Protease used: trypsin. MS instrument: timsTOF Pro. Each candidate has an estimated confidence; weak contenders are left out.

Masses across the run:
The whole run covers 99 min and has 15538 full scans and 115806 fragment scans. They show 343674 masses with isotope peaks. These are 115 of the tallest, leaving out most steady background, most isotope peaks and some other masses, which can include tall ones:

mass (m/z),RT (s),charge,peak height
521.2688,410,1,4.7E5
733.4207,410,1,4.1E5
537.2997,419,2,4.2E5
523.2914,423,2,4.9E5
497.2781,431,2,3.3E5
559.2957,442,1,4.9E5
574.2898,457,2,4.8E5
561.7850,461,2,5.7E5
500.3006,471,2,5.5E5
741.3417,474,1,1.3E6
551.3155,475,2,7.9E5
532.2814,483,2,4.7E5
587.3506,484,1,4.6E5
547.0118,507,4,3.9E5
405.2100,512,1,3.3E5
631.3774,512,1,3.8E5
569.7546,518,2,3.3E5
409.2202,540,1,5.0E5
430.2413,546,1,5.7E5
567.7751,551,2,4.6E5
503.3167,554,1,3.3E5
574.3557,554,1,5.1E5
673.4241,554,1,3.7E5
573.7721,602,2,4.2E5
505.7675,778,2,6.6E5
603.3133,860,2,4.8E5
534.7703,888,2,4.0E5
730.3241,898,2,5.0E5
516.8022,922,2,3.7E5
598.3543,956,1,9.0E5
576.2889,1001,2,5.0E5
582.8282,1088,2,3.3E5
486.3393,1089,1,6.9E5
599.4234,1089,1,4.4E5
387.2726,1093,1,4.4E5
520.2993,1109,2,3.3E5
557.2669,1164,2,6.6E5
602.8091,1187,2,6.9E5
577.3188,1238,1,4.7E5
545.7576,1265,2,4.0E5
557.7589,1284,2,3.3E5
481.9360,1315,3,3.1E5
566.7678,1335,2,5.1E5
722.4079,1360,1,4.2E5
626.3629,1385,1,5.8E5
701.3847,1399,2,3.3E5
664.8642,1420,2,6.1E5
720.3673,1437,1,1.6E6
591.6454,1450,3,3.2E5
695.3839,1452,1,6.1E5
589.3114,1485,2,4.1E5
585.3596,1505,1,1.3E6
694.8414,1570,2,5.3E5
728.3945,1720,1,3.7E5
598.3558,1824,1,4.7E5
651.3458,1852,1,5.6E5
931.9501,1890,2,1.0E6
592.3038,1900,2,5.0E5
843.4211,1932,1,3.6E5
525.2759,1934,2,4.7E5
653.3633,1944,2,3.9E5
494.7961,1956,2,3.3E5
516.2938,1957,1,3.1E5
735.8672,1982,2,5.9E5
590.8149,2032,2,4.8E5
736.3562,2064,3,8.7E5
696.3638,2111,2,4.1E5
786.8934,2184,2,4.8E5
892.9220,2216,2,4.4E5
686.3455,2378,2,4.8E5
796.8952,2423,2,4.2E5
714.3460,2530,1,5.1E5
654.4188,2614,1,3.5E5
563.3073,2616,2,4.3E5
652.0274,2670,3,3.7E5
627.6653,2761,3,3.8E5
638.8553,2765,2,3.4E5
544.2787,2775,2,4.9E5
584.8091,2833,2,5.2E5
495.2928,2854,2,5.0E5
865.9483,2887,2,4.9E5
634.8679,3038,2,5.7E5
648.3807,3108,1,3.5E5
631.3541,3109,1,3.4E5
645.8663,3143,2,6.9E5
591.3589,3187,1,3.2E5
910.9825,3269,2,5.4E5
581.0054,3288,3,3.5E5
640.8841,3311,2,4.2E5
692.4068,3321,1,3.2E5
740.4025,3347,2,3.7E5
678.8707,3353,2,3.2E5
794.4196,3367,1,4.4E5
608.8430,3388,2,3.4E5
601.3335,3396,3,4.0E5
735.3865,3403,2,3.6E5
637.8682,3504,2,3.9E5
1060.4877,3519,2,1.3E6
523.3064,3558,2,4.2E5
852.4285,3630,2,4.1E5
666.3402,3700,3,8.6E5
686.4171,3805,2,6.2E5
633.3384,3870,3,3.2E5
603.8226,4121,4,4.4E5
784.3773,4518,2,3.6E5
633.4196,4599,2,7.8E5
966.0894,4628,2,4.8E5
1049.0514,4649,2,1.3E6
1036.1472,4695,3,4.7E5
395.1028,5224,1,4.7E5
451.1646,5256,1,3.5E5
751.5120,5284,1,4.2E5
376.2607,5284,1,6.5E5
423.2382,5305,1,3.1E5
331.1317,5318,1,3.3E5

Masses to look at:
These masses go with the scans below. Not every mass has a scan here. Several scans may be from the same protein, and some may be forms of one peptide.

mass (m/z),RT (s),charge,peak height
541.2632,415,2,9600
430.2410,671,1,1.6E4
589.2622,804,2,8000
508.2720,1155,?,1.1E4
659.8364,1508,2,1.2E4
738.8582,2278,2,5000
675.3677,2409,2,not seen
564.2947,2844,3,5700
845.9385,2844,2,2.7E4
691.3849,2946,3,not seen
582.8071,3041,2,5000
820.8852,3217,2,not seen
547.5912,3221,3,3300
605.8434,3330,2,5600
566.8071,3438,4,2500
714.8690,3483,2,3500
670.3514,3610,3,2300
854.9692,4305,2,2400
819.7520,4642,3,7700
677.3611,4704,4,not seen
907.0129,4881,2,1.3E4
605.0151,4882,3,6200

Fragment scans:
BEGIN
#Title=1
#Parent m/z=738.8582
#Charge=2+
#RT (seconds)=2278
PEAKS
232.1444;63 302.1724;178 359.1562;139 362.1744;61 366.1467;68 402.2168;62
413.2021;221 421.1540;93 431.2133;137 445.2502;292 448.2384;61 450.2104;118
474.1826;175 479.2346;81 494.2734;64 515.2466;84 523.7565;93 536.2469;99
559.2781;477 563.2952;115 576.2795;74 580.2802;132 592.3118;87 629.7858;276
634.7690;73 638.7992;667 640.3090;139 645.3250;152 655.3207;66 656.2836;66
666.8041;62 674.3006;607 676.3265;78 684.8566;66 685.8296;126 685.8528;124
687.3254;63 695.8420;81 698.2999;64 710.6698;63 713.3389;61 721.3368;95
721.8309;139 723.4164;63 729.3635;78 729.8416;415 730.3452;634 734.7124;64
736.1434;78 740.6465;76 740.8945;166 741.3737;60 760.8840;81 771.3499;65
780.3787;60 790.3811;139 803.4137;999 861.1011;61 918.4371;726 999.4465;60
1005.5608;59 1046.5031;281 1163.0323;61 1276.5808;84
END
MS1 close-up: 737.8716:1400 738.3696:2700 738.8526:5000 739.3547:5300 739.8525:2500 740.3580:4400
Labelled peaks:
| m/z | ion |
|---|---|
| 232.1444 | y2 |
| 445.2502 | y4 |
| 803.4137 | y7 |
| 402.2168 | y7(2+) |
| 1046.5031 | y9 |
| 523.7565 | y9(2+) |
| 1276.5808 | y11 |
| 638.7992 | y11(2+) |
| 302.1724 | b3 |
| 431.2133 | b4 |
| 559.2781 | b5 |
| 674.3006 | b6 |
| 771.3499 | b7 |
| 918.4371 | b8 |
| 515.2466 | y9-NH3(2+) |
| 629.7858 | y11-H2O(2+) |
| 413.2021 | b4-H2O |
| 656.2836 | b6-H2O |
| 729.8416 | parent-H2O(2+) |
| 730.3452 | parent-NH3(2+) |
| 359.1562 | internal TEQ |
| 474.1826 | internal TEQD |
Candidate: SLTEQDPFNNVGR, 99%

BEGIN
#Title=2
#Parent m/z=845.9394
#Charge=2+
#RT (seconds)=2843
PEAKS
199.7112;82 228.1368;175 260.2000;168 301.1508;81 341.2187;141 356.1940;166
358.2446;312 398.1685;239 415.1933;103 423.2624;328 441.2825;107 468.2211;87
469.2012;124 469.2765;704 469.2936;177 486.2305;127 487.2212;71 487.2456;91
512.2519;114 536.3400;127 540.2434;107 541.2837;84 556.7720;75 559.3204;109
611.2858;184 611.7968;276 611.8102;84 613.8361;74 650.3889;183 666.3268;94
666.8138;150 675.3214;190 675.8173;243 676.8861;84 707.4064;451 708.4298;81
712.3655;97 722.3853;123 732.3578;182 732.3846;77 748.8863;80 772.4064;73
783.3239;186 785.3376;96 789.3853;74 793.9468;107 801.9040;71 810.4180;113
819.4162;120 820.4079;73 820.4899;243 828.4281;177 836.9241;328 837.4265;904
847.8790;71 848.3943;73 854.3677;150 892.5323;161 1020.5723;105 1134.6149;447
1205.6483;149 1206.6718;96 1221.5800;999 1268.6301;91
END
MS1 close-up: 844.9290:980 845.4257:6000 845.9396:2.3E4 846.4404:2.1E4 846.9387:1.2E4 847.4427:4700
Labelled peaks:
| m/z | ion |
|---|---|
| 260.2000 | y2 |
| 423.2624 | y3 |
| 536.3400 | y4 |
| 650.3889 | y5 |
| 707.4064 | y6 |
| 820.4899 | y7 |
| 1134.6149 | y10 |
| 1205.6483 | y11 |
| 810.4180 | y16(2+) |
| 301.1508 | b4 |
| 415.1933 | b5 |
| 486.2305 | b6 |
| 1268.6301 | b14 |
| 722.3853 | y14-H2O(2+) |
| 801.9040 | y16-NH3(2+) |
| 398.1685 | b5-NH3 |
| 468.2211 | b6-H2O |
| 469.2012 | b6-NH3 |
| 540.2434 | b7-NH3 |
| 783.3239 | b9-NH3 |
| 854.3677 | b10-NH3 |
| 836.9241 | parent-H2O(2+) |
| 837.4265 | parent-NH3(2+) |
| 356.1940 | internal ALGN |
Candidate: ATGANAAGE[+57.0215]ALGNLYIK, 55%; none of these, 45%

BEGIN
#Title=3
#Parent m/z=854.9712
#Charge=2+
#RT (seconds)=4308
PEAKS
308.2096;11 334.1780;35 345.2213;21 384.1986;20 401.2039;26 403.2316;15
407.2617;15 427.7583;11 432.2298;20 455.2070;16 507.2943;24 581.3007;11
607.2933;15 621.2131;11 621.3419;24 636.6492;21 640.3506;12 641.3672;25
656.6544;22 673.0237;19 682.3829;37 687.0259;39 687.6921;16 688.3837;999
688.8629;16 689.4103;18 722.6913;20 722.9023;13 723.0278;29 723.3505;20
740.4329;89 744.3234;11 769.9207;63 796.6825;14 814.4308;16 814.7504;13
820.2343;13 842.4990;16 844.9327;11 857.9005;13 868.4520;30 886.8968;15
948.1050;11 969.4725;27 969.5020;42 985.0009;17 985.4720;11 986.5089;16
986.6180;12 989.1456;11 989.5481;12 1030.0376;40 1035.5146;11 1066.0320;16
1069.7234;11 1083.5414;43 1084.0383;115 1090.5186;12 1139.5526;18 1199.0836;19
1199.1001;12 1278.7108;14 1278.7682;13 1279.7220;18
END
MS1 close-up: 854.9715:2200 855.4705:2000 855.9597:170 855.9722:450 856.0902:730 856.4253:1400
Labelled peaks:
| m/z | ion |
|---|---|
| 868.4520 | y7 |
| 969.5020 | y8 |
| 1278.7108 | y11 |
| 688.3837 | y12(2+) |
| 769.9207 | y13(2+) |
| 334.1780 | b3 |
| 641.3672 | b6 |
| 740.4329 | b7 |
| 1279.7220 | y11 iso1 |
Candidate: LGYPPLVTPFSQYVK, 90%

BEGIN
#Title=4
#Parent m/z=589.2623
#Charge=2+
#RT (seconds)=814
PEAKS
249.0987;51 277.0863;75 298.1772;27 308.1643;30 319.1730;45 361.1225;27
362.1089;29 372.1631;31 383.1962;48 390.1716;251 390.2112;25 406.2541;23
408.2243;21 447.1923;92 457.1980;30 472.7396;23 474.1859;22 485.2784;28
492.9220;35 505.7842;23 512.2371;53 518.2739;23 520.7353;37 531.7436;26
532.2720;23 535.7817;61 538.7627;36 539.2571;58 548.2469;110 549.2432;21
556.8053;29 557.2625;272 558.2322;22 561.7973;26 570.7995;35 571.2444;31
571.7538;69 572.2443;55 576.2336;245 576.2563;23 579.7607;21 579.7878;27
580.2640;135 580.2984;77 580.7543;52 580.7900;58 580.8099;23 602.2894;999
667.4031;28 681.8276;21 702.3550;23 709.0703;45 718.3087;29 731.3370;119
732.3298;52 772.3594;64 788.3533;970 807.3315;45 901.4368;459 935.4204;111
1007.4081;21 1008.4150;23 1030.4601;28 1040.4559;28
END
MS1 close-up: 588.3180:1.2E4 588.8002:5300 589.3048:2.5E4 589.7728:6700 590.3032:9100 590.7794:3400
Labelled peaks:
| m/z | ion |
|---|---|
| 319.1730 | y3 |
| 390.2112 | y4 |
| 602.2894 | y6 |
| 731.3370 | y7 |
| 788.3533 | y8 |
| 901.4368 | y9 |
| 277.0863 | b2 |
| 390.1716 | b3 |
| 447.1923 | b4 |
| 576.2336 | b5 |
| 372.1631 | b3-H2O |
| 383.1962 | b4-CH4SO |
| 512.2371 | b5-CH4SO |
| 558.2322 | b5-H2O |
| 557.2625 | parent-CH4SO(2+) |
| 580.2640 | parent-H2O(2+) |
| 580.7543 | parent-NH3(2+) |
Candidate: M[+15.9949]ELGEPDASGR, 99%

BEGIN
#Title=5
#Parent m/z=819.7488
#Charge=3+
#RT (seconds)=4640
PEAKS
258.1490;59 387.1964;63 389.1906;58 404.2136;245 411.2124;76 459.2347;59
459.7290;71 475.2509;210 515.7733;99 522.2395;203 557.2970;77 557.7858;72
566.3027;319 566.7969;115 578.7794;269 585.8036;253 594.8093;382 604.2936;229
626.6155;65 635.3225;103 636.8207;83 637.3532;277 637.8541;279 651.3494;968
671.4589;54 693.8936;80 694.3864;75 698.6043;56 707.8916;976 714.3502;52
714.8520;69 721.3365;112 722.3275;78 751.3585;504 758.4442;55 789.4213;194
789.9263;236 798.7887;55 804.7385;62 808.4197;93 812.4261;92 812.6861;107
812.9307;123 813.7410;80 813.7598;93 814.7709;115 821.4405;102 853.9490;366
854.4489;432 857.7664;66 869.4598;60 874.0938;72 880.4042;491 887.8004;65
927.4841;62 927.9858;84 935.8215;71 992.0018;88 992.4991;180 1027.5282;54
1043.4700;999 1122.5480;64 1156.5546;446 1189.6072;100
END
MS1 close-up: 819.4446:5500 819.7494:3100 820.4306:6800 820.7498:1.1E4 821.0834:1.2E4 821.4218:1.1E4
Labelled peaks:
| m/z | ion |
|---|---|
| 404.2136 | y3 |
| 475.2509 | y4 |
| 604.2936 | y5 |
| 751.3585 | y6 |
| 880.4042 | y7 |
| 1043.4700 | y8 |
| 522.2395 | y8(2+) |
| 1156.5546 | y9 |
| 578.7794 | y9(2+) |
| 635.3225 | y10(2+) |
| 714.3502 | y12(2+) |
| 721.3365 | b6 |
| 459.2347 | b8(2+) |
| 515.7733 | b9(2+) |
| 566.3027 | b10(2+) |
| 594.8093 | b11(2+) |
| 651.3494 | b12(2+) |
| 707.8916 | b13(2+) |
| 789.4213 | b14(2+) |
| 853.9490 | b15(2+) |
| 927.4841 | b16(2+) |
| 992.0018 | b17(2+) |
| 1027.5282 | b18(2+) |
| 258.1490 | y2-H2O |
| 557.2970 | b10-H2O(2+) |
| 585.8036 | b11-H2O(2+) |
| 813.7410 | parent-H2O(3+) |
| 714.8520 | y12(2+) iso1 |
| 789.9263 | b14(2+) iso1 |
| 854.4489 | b15(2+) iso1 |
| 927.9858 | b16(2+) iso1 |
| 992.4991 | b17(2+) iso1 |
Candidate: PHPEIM[+15.9949]VPLTGILYEFEAQEK, 95%

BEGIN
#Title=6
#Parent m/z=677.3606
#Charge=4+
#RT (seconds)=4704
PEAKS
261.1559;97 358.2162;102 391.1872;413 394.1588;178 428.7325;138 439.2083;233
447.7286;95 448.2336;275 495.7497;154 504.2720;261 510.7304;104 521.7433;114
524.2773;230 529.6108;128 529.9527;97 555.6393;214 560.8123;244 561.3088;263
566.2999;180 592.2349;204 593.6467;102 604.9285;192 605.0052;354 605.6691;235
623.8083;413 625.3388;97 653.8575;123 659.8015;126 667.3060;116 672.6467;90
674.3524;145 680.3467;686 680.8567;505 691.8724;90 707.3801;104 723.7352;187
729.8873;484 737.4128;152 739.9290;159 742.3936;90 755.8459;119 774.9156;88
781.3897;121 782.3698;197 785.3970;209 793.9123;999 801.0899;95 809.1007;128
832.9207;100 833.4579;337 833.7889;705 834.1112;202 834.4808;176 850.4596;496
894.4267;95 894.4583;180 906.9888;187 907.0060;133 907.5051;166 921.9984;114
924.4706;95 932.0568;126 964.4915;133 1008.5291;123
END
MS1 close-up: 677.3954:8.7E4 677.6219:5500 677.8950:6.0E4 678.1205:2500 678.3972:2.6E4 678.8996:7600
Labelled peaks:
| m/z | ion |
|---|---|
| 566.2999 | y10(2+) |
| 623.8083 | y11(2+) |
| 680.3467 | y12(2+) |
| 729.8873 | y13(2+) |
| 793.9123 | y14(2+) |
| 529.6108 | y14(3+) |
| 850.4596 | y15(2+) |
| 907.0060 | y16(2+) |
| 605.0052 | y16(3+) |
| 801.0899 | y21(3+) |
| 833.4579 | y22(3+) |
| 625.3388 | y22(4+) |
| 391.1872 | b7(2+) |
| 894.4583 | b8 |
| 447.7286 | b8(2+) |
| 504.2720 | b9(2+) |
| 560.8123 | b10(2+) |
| 785.3970 | y14-NH3(2+) |
| 439.2083 | b8-NH3(2+) |
| 495.7497 | b9-NH3(2+) |
| 561.3088 | b10(2+) iso1 |
| 833.7889 | y22(3+) iso1 |
| 907.5051 | y16(2+) iso1 |
Candidate: AHPDVFNILLQVLDDGRLTDNKGR, 90%

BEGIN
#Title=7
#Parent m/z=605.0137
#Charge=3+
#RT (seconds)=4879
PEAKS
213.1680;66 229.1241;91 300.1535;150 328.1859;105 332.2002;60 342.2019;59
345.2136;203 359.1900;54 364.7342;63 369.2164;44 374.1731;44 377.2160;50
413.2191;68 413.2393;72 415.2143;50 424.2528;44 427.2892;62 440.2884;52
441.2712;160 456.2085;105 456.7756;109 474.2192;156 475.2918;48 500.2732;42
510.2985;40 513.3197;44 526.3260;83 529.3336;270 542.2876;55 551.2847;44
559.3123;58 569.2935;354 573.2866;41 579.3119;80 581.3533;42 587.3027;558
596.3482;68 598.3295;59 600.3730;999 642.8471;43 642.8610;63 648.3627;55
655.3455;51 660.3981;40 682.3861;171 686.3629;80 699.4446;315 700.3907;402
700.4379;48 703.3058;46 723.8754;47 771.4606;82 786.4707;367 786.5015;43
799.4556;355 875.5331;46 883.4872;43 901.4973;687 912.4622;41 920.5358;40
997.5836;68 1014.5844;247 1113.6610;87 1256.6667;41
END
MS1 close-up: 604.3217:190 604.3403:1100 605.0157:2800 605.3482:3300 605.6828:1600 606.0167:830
Labelled peaks:
| m/z | ion |
|---|---|
| 345.2136 | y3 |
| 529.3336 | y5 |
| 600.3730 | y6 |
| 699.4446 | y7 |
| 786.4707 | y8 |
| 901.4973 | y9 |
| 1014.5844 | y10 |
| 1113.6610 | y11 |
| 359.1900 | b4 |
| 474.2192 | b5 |
| 587.3027 | b6 |
| 700.3907 | b7 |
| 799.4556 | b8 |
| 328.1859 | y3-NH3 |
| 440.2884 | y4-H2O |
| 441.2712 | y4-NH3 |
| 883.4872 | y9-H2O |
| 456.2085 | b5-H2O |
| 569.2935 | b6-H2O |
| 559.3123 | a6 |
| 771.4606 | a8 |
| 300.1535 | internal AID |
| 342.2019 | internal IDI |
| 413.2393 | internal AIDI |
Candidate: SSAIDIIVIDSVAALTPK, 99%

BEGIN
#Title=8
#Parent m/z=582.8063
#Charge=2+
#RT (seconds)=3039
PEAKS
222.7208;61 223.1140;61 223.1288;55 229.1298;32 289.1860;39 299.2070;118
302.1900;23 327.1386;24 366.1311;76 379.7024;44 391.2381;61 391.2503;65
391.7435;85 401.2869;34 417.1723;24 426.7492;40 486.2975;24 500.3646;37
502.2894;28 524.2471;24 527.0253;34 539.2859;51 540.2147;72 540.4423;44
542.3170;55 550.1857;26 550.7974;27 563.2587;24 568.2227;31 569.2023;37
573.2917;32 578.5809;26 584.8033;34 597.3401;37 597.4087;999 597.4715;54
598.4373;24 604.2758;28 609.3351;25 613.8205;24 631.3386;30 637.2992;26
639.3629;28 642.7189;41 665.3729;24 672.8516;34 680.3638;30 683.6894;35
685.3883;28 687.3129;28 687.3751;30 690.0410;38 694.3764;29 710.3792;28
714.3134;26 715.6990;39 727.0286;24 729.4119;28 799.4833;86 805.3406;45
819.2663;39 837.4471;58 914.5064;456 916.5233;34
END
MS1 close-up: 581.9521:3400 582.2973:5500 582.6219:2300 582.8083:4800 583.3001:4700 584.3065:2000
Labelled peaks:
| m/z | ion |
|---|---|
| 401.2869 | y3 |
| 597.4087 | y5 |
| 299.2070 | y5(2+) |
| 539.2859 | y8(2+) |
| 550.1857 | b4-H2O |
Candidate: SFDW[+31.9898]PVIIR, 85%; none of these, 15%

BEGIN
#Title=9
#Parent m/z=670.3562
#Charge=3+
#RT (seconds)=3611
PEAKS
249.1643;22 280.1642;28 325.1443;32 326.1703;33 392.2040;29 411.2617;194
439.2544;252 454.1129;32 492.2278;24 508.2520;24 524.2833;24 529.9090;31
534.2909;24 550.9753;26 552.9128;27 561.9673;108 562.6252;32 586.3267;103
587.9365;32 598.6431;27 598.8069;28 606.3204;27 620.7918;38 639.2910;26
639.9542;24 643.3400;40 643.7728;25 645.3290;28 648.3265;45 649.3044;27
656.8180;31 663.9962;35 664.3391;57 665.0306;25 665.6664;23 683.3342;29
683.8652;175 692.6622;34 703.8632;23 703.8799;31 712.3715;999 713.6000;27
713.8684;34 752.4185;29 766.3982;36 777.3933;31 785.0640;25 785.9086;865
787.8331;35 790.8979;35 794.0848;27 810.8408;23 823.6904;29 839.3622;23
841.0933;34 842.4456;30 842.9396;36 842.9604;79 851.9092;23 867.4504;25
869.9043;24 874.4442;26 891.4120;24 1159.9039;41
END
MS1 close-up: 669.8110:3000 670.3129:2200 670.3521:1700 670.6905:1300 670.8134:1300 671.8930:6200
Labelled peaks:
| m/z | ion |
|---|---|
| 867.4504 | y7 |
| 534.2909 | y9(2+) |
| 598.8069 | y10(2+) |
| 683.8652 | y12(2+) |
| 712.3715 | y13(2+) |
| 785.9086 | y14(2+) |
| 842.4456 | y15(2+) |
| 561.9673 | y15(3+) |
| 326.1703 | b3 |
| 439.2544 | b4 |
| 586.3267 | b5 |
| 643.3400 | b6 |
| 703.8632 | y13-NH3(2+) |
| 777.3933 | y14-NH3(2+) |
| 683.3342 | b7-NH3 |
| 411.2617 | a4 |
| 842.9396 | y15(2+) iso1 |
Candidate: [-17.0265]-QTLLFGGLESIQHNANRK, 90%

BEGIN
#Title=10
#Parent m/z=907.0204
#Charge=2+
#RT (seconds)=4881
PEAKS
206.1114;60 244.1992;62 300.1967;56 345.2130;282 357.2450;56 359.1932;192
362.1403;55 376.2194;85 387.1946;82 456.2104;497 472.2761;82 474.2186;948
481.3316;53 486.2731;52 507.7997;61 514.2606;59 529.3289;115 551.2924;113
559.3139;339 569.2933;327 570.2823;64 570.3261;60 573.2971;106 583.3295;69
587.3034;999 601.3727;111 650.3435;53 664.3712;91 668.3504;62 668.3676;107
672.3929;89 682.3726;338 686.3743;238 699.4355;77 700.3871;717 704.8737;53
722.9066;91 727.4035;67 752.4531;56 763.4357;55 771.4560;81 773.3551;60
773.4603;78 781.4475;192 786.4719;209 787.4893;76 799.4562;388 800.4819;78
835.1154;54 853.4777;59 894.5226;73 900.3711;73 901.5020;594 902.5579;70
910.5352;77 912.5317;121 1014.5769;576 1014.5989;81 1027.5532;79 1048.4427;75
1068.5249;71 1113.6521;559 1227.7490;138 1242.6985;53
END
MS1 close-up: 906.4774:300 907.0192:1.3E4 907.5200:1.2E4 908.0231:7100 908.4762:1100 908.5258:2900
The same neutral mass as scan 7, at another charge and at about the same time. Shared peaks include scan 7's b8, y3, y5, y7, y8, y9, y10 and y11.
Labelled peaks:
| m/z | ion |
|---|---|
| 345.2130 | y3 |
| 529.3289 | y5 |
| 699.4355 | y7 |
| 786.4719 | y8 |
| 901.5020 | y9 |
| 1014.5769 | y10 |
| 507.7997 | y10(2+) |
| 1113.6521 | y11 |
| 359.1932 | b4 |
| 474.2186 | b5 |
| 587.3034 | b6 |
| 700.3871 | b7 |
| 799.4562 | b8 |
| 912.5317 | b9 |
| 1027.5532 | b10 |
| 456.2104 | b5-H2O |
| 569.2933 | b6-H2O |
| 682.3726 | b7-H2O |
| 781.4475 | b8-H2O |
| 894.5226 | b9-H2O |
| 672.3929 | a7 |
| 771.4560 | a8 |
Candidate: SSAIDIIVIDSVAALTPK, 99%

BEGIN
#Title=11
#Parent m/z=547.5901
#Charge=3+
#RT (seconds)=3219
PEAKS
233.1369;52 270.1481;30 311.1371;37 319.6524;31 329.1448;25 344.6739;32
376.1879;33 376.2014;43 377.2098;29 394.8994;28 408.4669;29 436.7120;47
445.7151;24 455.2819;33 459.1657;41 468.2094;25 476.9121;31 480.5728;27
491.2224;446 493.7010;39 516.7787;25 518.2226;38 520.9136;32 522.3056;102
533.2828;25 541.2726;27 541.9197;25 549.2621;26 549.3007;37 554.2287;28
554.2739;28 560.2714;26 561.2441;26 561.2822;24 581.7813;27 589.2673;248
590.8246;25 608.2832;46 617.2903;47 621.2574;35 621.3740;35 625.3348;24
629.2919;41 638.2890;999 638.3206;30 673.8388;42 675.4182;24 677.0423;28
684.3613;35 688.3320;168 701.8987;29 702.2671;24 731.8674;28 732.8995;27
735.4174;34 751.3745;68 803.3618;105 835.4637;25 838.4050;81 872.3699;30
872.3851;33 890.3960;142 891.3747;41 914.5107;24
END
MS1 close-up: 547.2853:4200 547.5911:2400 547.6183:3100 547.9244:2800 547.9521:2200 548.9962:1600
Labelled peaks:
| m/z | ion |
|---|---|
| 376.1879 | y3 |
| 491.2224 | y4 |
| 638.2890 | y5 |
| 319.6524 | y5(2+) |
| 751.3745 | y6 |
| 838.4050 | y7 |
| 518.2226 | b4 |
| 589.2673 | b5 |
| 688.3320 | b6 |
| 803.3618 | b7 |
| 890.3960 | b8 |
| 621.2574 | y5-NH3 |
| 311.1371 | y5-NH3(2+) |
| 468.2094 | y8-H2O(2+) |
| 872.3851 | b8-H2O |
| 541.9197 | parent-NH3(3+) |
| 329.1448 | internal QEA |
Candidate: M[+15.9949]LQEAVDSLFDNSR, 99%

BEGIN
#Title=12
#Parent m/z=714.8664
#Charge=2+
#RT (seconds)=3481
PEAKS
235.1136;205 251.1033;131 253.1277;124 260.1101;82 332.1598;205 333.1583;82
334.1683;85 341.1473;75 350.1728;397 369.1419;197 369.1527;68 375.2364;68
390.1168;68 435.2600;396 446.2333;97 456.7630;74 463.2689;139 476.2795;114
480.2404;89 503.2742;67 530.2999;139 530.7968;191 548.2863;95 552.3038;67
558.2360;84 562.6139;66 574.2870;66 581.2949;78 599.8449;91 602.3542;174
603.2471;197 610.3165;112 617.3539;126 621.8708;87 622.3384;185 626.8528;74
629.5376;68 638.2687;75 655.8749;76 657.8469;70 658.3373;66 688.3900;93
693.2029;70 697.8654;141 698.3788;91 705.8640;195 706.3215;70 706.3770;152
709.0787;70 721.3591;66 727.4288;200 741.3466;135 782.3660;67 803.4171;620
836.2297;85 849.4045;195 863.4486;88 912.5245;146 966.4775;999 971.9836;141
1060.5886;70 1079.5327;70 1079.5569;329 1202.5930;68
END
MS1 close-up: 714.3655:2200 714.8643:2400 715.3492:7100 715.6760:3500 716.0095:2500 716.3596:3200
Labelled peaks:
| m/z | ion |
|---|---|
| 617.3539 | y5 |
| 688.3900 | y6 |
| 803.4171 | y7 |
| 966.4775 | y8 |
| 1079.5569 | y9 |
| 251.1033 | b2 |
| 350.1728 | b3 |
| 741.3466 | b6 |
| 332.1598 | b3-H2O |
| 705.8640 | parent-H2O(2+) |
Candidate: YSVIYDAIEEVK, 99%

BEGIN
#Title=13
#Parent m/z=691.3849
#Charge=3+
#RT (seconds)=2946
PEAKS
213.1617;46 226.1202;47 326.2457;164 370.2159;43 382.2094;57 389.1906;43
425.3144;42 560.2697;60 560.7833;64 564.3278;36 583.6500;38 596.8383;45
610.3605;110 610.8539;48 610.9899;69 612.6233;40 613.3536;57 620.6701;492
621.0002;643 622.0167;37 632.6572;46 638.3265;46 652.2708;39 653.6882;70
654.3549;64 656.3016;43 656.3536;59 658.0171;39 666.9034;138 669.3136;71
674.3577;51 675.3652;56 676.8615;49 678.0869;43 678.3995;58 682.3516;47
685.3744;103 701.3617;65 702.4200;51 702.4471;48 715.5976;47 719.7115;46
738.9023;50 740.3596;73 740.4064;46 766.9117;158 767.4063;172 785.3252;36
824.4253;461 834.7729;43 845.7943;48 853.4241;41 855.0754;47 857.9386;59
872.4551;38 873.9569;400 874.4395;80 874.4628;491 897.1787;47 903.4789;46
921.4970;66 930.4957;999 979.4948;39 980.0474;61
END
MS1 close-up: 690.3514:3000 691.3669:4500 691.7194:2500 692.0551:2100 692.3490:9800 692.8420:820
Labelled peaks:
| m/z | ion |
|---|---|
| 669.3136 | y6 |
| 740.3596 | y7 |
| 560.2697 | y10(2+) |
| 766.9117 | y14(2+) |
| 824.4253 | y15(2+) |
| 873.9569 | y16(2+) |
| 930.4957 | y17(2+) |
| 620.6701 | y17(3+) |
| 980.0474 | y18(2+) |
| 213.1617 | b2 |
| 326.2457 | b3 |
| 425.3144 | b4 |
| 610.3605 | b11(2+) |
| 666.9034 | b12(2+) |
| 702.4200 | b13(2+) |
| 921.4970 | y17-H2O(2+) |
| 685.3744 | parent-H2O(3+) |
| 621.0002 | y17(3+) iso1 |
| 767.4063 | y14(2+) iso1 |
| 874.4628 | y16(2+) iso1 |
Candidate: LVLVDSVVKHELASSAYNK, 99%

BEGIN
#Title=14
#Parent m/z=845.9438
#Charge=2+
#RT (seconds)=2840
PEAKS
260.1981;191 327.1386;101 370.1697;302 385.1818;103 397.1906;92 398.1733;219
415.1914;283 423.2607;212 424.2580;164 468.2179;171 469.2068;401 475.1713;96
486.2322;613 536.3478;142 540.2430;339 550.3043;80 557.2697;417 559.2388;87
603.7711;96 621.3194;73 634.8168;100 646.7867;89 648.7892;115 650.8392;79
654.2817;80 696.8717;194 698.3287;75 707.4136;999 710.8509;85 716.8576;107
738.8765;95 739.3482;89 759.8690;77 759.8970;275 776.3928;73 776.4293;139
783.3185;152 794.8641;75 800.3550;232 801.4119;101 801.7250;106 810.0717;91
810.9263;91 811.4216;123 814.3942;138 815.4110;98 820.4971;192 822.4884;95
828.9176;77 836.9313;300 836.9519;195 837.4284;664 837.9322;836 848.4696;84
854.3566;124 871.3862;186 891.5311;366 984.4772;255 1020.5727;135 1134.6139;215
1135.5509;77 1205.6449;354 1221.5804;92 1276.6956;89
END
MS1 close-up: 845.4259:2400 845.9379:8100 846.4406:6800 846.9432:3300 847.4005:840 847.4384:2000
Labelled peaks:
| m/z | ion |
|---|---|
| 260.1981 | y2 |
| 423.2607 | y3 |
| 536.3478 | y4 |
| 707.4136 | y6 |
| 820.4971 | y7 |
| 891.5311 | y8 |
| 1134.6139 | y10 |
| 1205.6449 | y11 |
| 1276.6956 | y12 |
| 759.8970 | y15(2+) |
| 415.1914 | b5 |
| 486.2322 | b6 |
| 557.2697 | b7 |
| 800.3550 | b9 |
| 871.3862 | b10 |
| 984.4772 | b11 |
| 801.4119 | y16-H2O(2+) |
| 397.1906 | b5-H2O |
| 398.1733 | b5-NH3 |
| 468.2179 | b6-H2O |
| 469.2068 | b6-NH3 |
| 540.2430 | b7-NH3 |
| 783.3185 | b9-NH3 |
| 854.3566 | b10-NH3 |
| 836.9313 | parent-H2O(2+) |
| 837.4284 | parent-NH3(2+) |
| 837.9322 | parent-NH3(2+) iso1 |
Candidate: ATGANAAGE[+57.0215]ALGNLYIK, 40%; none of these, 60%

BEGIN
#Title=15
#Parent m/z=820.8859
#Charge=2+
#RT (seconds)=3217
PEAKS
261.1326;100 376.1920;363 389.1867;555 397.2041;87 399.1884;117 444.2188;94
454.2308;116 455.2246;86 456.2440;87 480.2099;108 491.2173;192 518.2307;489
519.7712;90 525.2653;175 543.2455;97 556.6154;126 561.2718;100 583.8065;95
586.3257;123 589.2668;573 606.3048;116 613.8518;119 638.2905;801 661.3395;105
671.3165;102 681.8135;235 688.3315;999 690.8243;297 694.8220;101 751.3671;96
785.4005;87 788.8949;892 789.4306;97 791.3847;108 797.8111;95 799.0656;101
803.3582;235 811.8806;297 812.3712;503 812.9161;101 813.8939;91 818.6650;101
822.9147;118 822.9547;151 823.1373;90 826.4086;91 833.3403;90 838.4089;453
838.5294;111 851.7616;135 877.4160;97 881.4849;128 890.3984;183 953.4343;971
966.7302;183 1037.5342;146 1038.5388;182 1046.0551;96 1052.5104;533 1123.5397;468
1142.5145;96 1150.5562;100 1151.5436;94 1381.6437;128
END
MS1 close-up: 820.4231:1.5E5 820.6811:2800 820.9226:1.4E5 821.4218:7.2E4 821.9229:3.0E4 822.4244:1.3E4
The same neutral mass as scan 11, in a different charge state and at about the same time. Shared peaks include scan 11's b6, b7, b8, y3, y4, y5, y6 and y7.
Labelled peaks:
| m/z | ion |
|---|---|
| 376.1920 | y3 |
| 491.2173 | y4 |
| 638.2905 | y5 |
| 751.3671 | y6 |
| 838.4089 | y7 |
| 953.4343 | y8 |
| 1052.5104 | y9 |
| 1123.5397 | y10 |
| 690.8243 | y12(2+) |
| 389.1867 | b3 |
| 518.2307 | b4 |
| 589.2668 | b5 |
| 688.3315 | b6 |
| 803.3582 | b7 |
| 890.3984 | b8 |
| 1150.5562 | b10 |
| 681.8135 | y12-H2O(2+) |
| 454.2308 | b4-CH4SO |
| 525.2653 | b5-CH4SO |
| 671.3165 | b6-NH3 |
| 561.2718 | a5 |
| 811.8806 | parent-H2O(2+) |
| 812.3712 | parent-NH3(2+) |
Candidate: M[+15.9949]LQEAVDSLFDNSR, 99%

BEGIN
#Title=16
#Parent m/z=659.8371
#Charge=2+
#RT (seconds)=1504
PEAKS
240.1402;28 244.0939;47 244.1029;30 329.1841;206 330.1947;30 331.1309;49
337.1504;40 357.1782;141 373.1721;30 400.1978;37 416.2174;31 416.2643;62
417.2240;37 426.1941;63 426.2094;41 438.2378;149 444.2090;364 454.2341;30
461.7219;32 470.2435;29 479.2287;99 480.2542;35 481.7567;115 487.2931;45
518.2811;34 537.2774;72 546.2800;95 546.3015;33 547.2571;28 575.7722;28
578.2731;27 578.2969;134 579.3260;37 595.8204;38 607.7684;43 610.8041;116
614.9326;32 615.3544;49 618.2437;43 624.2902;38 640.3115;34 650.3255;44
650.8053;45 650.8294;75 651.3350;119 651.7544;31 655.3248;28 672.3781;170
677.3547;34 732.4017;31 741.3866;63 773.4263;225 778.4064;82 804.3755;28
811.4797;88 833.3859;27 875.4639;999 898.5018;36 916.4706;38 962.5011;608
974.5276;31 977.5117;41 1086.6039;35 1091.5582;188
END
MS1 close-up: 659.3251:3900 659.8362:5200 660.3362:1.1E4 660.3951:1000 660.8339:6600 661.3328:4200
Labelled peaks:
| m/z | ion |
|---|---|
| 479.2287 | y5 |
| 578.2969 | y6 |
| 778.4064 | y8 |
| 875.4639 | y9 |
| 438.2378 | y9(2+) |
| 962.5011 | y10 |
| 481.7567 | y10(2+) |
| 244.0939 | b3 |
| 357.1782 | b4 |
| 444.2090 | b5 |
| 741.3866 | b8 |
| 898.5018 | y10-CH4SO |
| 426.1941 | b5-H2O |
| 329.1841 | a4 |
| 416.2174 | a5 |
| 650.8294 | parent-H2O(2+) |
| 651.3350 | parent-NH3(2+) |
| 373.1721 | internal GDIS |
Candidate: AGDISPTVVAGGM[+15.9949]K, 99%

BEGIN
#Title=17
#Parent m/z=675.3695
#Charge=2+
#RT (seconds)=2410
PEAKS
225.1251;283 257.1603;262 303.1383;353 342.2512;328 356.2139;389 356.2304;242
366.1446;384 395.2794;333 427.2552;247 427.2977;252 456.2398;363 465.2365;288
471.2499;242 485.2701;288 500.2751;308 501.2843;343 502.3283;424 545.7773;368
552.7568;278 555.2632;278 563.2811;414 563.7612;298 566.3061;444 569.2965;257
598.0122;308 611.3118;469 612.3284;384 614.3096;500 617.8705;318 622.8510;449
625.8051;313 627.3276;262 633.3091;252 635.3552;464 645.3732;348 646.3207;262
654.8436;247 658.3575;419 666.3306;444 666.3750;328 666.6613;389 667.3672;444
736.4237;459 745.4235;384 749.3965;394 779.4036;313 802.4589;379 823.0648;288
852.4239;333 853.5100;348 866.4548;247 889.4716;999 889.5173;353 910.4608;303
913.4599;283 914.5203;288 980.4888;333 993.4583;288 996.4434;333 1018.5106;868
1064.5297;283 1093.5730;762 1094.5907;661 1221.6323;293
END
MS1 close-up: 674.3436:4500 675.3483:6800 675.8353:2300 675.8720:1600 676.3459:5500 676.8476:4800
Labelled peaks:
| m/z | ion |
|---|---|
| 736.4237 | y6 |
| 980.4888 | y8 |
| 1093.5730 | y9 |
| 1221.6323 | y10 |
| 257.1603 | b2 |
| 485.2701 | b4 |
| 614.3096 | b5 |
| 342.2512 | a3 |
Candidate: KQLDQ[+0.9840]LTEFVK, 99%

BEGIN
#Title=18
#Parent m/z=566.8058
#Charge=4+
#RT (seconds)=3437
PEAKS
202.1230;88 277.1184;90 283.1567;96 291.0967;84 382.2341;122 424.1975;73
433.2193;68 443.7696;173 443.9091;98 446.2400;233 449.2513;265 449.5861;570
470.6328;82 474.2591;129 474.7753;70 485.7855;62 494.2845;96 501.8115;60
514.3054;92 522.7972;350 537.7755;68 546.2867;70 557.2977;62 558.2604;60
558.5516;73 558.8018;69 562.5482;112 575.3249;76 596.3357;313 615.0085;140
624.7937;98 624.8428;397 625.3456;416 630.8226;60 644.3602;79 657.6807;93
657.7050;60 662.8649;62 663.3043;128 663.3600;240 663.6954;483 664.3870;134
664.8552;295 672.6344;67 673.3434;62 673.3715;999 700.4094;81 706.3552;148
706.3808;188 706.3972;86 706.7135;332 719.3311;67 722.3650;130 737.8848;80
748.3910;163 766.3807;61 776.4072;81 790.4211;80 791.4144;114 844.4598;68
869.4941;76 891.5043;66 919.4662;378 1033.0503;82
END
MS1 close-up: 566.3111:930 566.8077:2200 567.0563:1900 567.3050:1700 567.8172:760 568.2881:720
Labelled peaks:
| m/z | ion |
|---|---|
| 443.7696 | y8(2+) |
| 494.2845 | y9(2+) |
| 522.7972 | y10(2+) |
| 596.3357 | y11(2+) |
| 624.8428 | y12(2+) |
| 673.3715 | y13(2+) |
| 449.2513 | y13(3+) |
| 737.8848 | y14(2+) |
| 663.3600 | y18(3+) |
| 706.3808 | y19(3+) |
| 277.1184 | b2 |
| 790.4211 | b6 |
| 919.4662 | b7 |
| 869.4941 | y8-NH3 |
| 664.8552 | y13-NH3(2+) |
| 562.5482 | parent-NH3(4+) |
| 433.2193 | internal EFR |
| 625.3456 | y12(2+) iso1 |
| 663.6954 | y18(3+) iso1 |
| 706.7135 | y19(3+) iso1 |
Candidate: FEFRPLEPGFGTTVGNALRR, 40%; none of these, 60%

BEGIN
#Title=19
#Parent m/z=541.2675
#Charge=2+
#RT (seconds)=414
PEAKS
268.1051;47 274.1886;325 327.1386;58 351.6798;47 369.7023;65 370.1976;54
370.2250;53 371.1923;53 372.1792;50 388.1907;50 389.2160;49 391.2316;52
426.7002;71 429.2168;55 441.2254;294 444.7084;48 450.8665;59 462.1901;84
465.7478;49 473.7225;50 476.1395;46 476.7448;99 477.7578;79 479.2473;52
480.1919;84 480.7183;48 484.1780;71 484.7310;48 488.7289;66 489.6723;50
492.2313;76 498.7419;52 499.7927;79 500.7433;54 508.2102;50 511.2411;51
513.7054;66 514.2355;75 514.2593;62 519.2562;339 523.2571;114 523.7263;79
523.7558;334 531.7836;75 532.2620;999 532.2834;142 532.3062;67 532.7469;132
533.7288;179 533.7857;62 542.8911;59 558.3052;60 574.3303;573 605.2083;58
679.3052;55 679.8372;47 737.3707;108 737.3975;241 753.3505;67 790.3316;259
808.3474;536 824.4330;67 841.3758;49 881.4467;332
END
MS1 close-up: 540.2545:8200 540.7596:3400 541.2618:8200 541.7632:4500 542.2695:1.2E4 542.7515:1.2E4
Labelled peaks:
| m/z | ion |
|---|---|
| 274.1886 | y2 |
| 389.2160 | y3 |
| 574.3303 | y5 |
| 737.3975 | y6 |
| 824.4330 | y7 |
| 881.4467 | y8 |
| 441.2254 | y8(2+) |
| 476.7448 | y9(2+) |
| 508.2102 | b5 |
| 808.3474 | b8 |
| 790.3316 | b8-H2O |
| 532.2620 | parent-H2O(2+) |
| 532.7469 | parent-NH3(2+) |
Candidate: EAGSYGKDVR, 99%

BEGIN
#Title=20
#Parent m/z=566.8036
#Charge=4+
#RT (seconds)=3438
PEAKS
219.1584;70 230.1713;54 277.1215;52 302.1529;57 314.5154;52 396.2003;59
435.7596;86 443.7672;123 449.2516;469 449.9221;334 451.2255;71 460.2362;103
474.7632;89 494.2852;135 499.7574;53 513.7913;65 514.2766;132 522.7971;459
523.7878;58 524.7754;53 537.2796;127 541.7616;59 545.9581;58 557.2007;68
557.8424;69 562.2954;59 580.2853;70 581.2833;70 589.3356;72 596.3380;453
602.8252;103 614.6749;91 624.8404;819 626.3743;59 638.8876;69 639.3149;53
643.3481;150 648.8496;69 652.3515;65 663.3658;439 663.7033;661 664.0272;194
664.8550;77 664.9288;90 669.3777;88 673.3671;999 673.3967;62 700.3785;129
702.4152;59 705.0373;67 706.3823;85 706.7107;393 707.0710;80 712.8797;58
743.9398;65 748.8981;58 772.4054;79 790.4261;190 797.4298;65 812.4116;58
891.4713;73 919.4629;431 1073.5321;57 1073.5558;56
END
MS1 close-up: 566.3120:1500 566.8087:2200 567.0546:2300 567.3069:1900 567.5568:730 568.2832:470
Labelled peaks:
| m/z | ion |
|---|---|
| 443.7672 | y8(2+) |
| 494.2852 | y9(2+) |
| 522.7971 | y10(2+) |
| 596.3380 | y11(2+) |
| 624.8404 | y12(2+) |
| 673.3671 | y13(2+) |
| 449.2516 | y13(3+) |
| 663.3658 | y18(3+) |
| 706.3823 | y19(3+) |
| 277.1215 | b2 |
| 580.2853 | b4 |
| 790.4261 | b6 |
| 919.4629 | b7 |
| 460.2362 | b7(2+) |
| 1073.5321 | b9 |
| 537.2796 | b9(2+) |
| 639.3149 | b11(2+) |
| 669.3777 | y6-NH3 |
| 513.7913 | y10-H2O(2+) |
| 514.2766 | y10-NH3(2+) |
| 664.8550 | y13-NH3(2+) |
| 772.4054 | b6-H2O |
| 451.2255 | b7-H2O(2+) |
| 499.7574 | b8-H2O(2+) |
| 891.4713 | a7 |
| 562.2954 | parent-H2O(4+) |
| 663.7033 | y18(3+) iso1 |
Candidate: FEFRPLEPGFGTTVGNALRR, 75%; none of these, 25%

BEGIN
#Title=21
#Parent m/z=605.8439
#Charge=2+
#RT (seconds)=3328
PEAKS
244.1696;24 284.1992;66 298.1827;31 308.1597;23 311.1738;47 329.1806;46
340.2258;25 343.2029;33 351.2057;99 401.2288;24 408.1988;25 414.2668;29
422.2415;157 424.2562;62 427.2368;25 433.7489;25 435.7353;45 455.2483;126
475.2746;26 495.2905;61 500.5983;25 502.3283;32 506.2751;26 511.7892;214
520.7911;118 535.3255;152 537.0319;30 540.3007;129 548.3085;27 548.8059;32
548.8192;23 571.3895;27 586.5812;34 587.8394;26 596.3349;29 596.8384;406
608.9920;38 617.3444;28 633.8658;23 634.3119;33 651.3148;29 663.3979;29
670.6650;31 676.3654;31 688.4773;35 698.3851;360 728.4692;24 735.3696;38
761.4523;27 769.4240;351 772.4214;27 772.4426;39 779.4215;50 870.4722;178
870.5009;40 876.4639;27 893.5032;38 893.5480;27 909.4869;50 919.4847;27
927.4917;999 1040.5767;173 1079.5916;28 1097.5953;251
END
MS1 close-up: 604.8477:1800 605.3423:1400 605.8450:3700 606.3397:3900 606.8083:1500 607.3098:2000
Labelled peaks:
| m/z | ion |
|---|---|
| 351.2057 | y3 |
| 422.2415 | y4 |
| 535.3255 | y5 |
| 698.3851 | y6 |
| 769.4240 | y7 |
| 870.4722 | y8 |
| 435.7353 | y8(2+) |
| 927.4917 | y9 |
| 1040.5767 | y10 |
| 520.7911 | y10(2+) |
| 1097.5953 | y11 |
| 284.1992 | b3 |
| 676.3654 | b7 |
| 909.4869 | y9-H2O |
| 455.2483 | y9-H2O(2+) |
| 511.7892 | y10-H2O(2+) |
| 1079.5916 | y11-H2O |
| 540.3007 | y11-H2O(2+) |
| 424.2562 | b5-H2O |
| 495.2905 | b6-H2O |
| 596.8384 | parent-H2O(2+) |
| 329.1806 | internal GLGT |
Candidate: LGLGTAYIAGFK, 99%

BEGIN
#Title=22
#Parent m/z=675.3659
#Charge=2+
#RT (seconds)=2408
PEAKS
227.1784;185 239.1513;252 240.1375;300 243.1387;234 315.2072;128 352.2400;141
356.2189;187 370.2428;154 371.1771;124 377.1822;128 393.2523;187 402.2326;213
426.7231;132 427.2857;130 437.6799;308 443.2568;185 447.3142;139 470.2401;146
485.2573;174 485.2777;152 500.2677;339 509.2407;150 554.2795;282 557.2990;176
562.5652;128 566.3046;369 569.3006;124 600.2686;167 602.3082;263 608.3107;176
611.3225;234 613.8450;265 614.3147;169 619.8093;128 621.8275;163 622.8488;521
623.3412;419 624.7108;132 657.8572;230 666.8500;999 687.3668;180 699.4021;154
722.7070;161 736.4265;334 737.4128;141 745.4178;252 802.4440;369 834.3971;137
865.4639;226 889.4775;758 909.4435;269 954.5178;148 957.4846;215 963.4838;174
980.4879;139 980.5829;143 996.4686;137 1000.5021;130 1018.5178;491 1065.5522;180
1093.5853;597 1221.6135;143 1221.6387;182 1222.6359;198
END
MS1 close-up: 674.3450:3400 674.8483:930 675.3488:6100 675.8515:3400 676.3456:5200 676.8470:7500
Same precursor as scan 17 and at about the same time. Recurring here: that scan's b4, b5, y6, y8, y9 and y10.
Labelled peaks:
| m/z | ion |
|---|---|
| 393.2523 | y3 |
| 623.3412 | y5 |
| 736.4265 | y6 |
| 865.4639 | y7 |
| 980.4879 | y8 |
| 1093.5853 | y9 |
| 1221.6387 | y10 |
| 611.3225 | y10(2+) |
| 370.2428 | b3 |
| 485.2777 | b4 |
| 614.3147 | b5 |
| 957.4846 | b8 |
| 602.3082 | b10(2+) |
| 963.4838 | y8-NH3 |
| 239.1513 | b2-H2O |
| 240.1375 | b2-NH3 |
| 352.2400 | b3-H2O |
| 470.2401 | b8-H2O(2+) |
| 666.8500 | parent-NH3(2+) |
| 1222.6359 | y10 iso1 |
Candidate: KQLDQ[+0.9840]LTEFVK, 99%

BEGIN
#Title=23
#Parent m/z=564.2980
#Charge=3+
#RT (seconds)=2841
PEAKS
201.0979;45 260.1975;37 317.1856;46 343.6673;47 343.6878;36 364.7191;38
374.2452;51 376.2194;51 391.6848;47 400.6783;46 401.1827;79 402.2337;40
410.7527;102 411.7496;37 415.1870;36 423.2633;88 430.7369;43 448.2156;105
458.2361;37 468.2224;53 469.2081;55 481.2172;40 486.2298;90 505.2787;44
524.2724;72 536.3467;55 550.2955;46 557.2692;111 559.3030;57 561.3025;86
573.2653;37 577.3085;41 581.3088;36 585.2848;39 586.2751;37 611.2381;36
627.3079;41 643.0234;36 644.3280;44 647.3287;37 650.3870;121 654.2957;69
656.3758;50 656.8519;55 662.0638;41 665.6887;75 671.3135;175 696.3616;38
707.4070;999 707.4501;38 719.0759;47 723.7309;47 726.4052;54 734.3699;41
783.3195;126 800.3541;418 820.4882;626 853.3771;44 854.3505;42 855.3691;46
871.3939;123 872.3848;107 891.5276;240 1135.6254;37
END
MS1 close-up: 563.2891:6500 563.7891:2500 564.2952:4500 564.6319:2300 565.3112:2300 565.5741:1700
Labelled peaks: none made
Candidate: unknown

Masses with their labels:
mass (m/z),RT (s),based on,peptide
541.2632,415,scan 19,EAGSYGKDVR
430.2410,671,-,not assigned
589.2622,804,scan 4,M[+15.9949]ELGEPDASGR
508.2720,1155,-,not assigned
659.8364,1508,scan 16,AGDISPTVVAGGM[+15.9949]K
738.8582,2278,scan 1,SLTEQDPFNNVGR
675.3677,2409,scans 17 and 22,KQLDQ[+0.9840]LTEFVK
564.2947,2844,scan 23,not assigned
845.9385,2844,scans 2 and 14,ATGANAAGE[+57.0215]ALGNLYIK (uncertain)
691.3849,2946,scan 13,LVLVDSVVKHELASSAYNK
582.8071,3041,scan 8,SFDW[+31.9898]PVIIR
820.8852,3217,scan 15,M[+15.9949]LQEAVDSLFDNSR
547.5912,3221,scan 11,M[+15.9949]LQEAVDSLFDNSR
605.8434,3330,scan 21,LGLGTAYIAGFK
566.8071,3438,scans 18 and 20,FEFRPLEPGFGTTVGNALRR (uncertain)
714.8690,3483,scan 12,YSVIYDAIEEVK
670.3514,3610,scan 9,[-17.0265]-QTLLFGGLESIQHNANRK
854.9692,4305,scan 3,LGYPPLVTPFSQYVK
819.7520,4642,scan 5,PHPEIM[+15.9949]VPLTGILYEFEAQEK
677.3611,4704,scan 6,AHPDVFNILLQVLDDGRLTDNKGR
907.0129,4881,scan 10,SSAIDIIVIDSVAALTPK
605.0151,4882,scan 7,SSAIDIIVIDSVAALTPK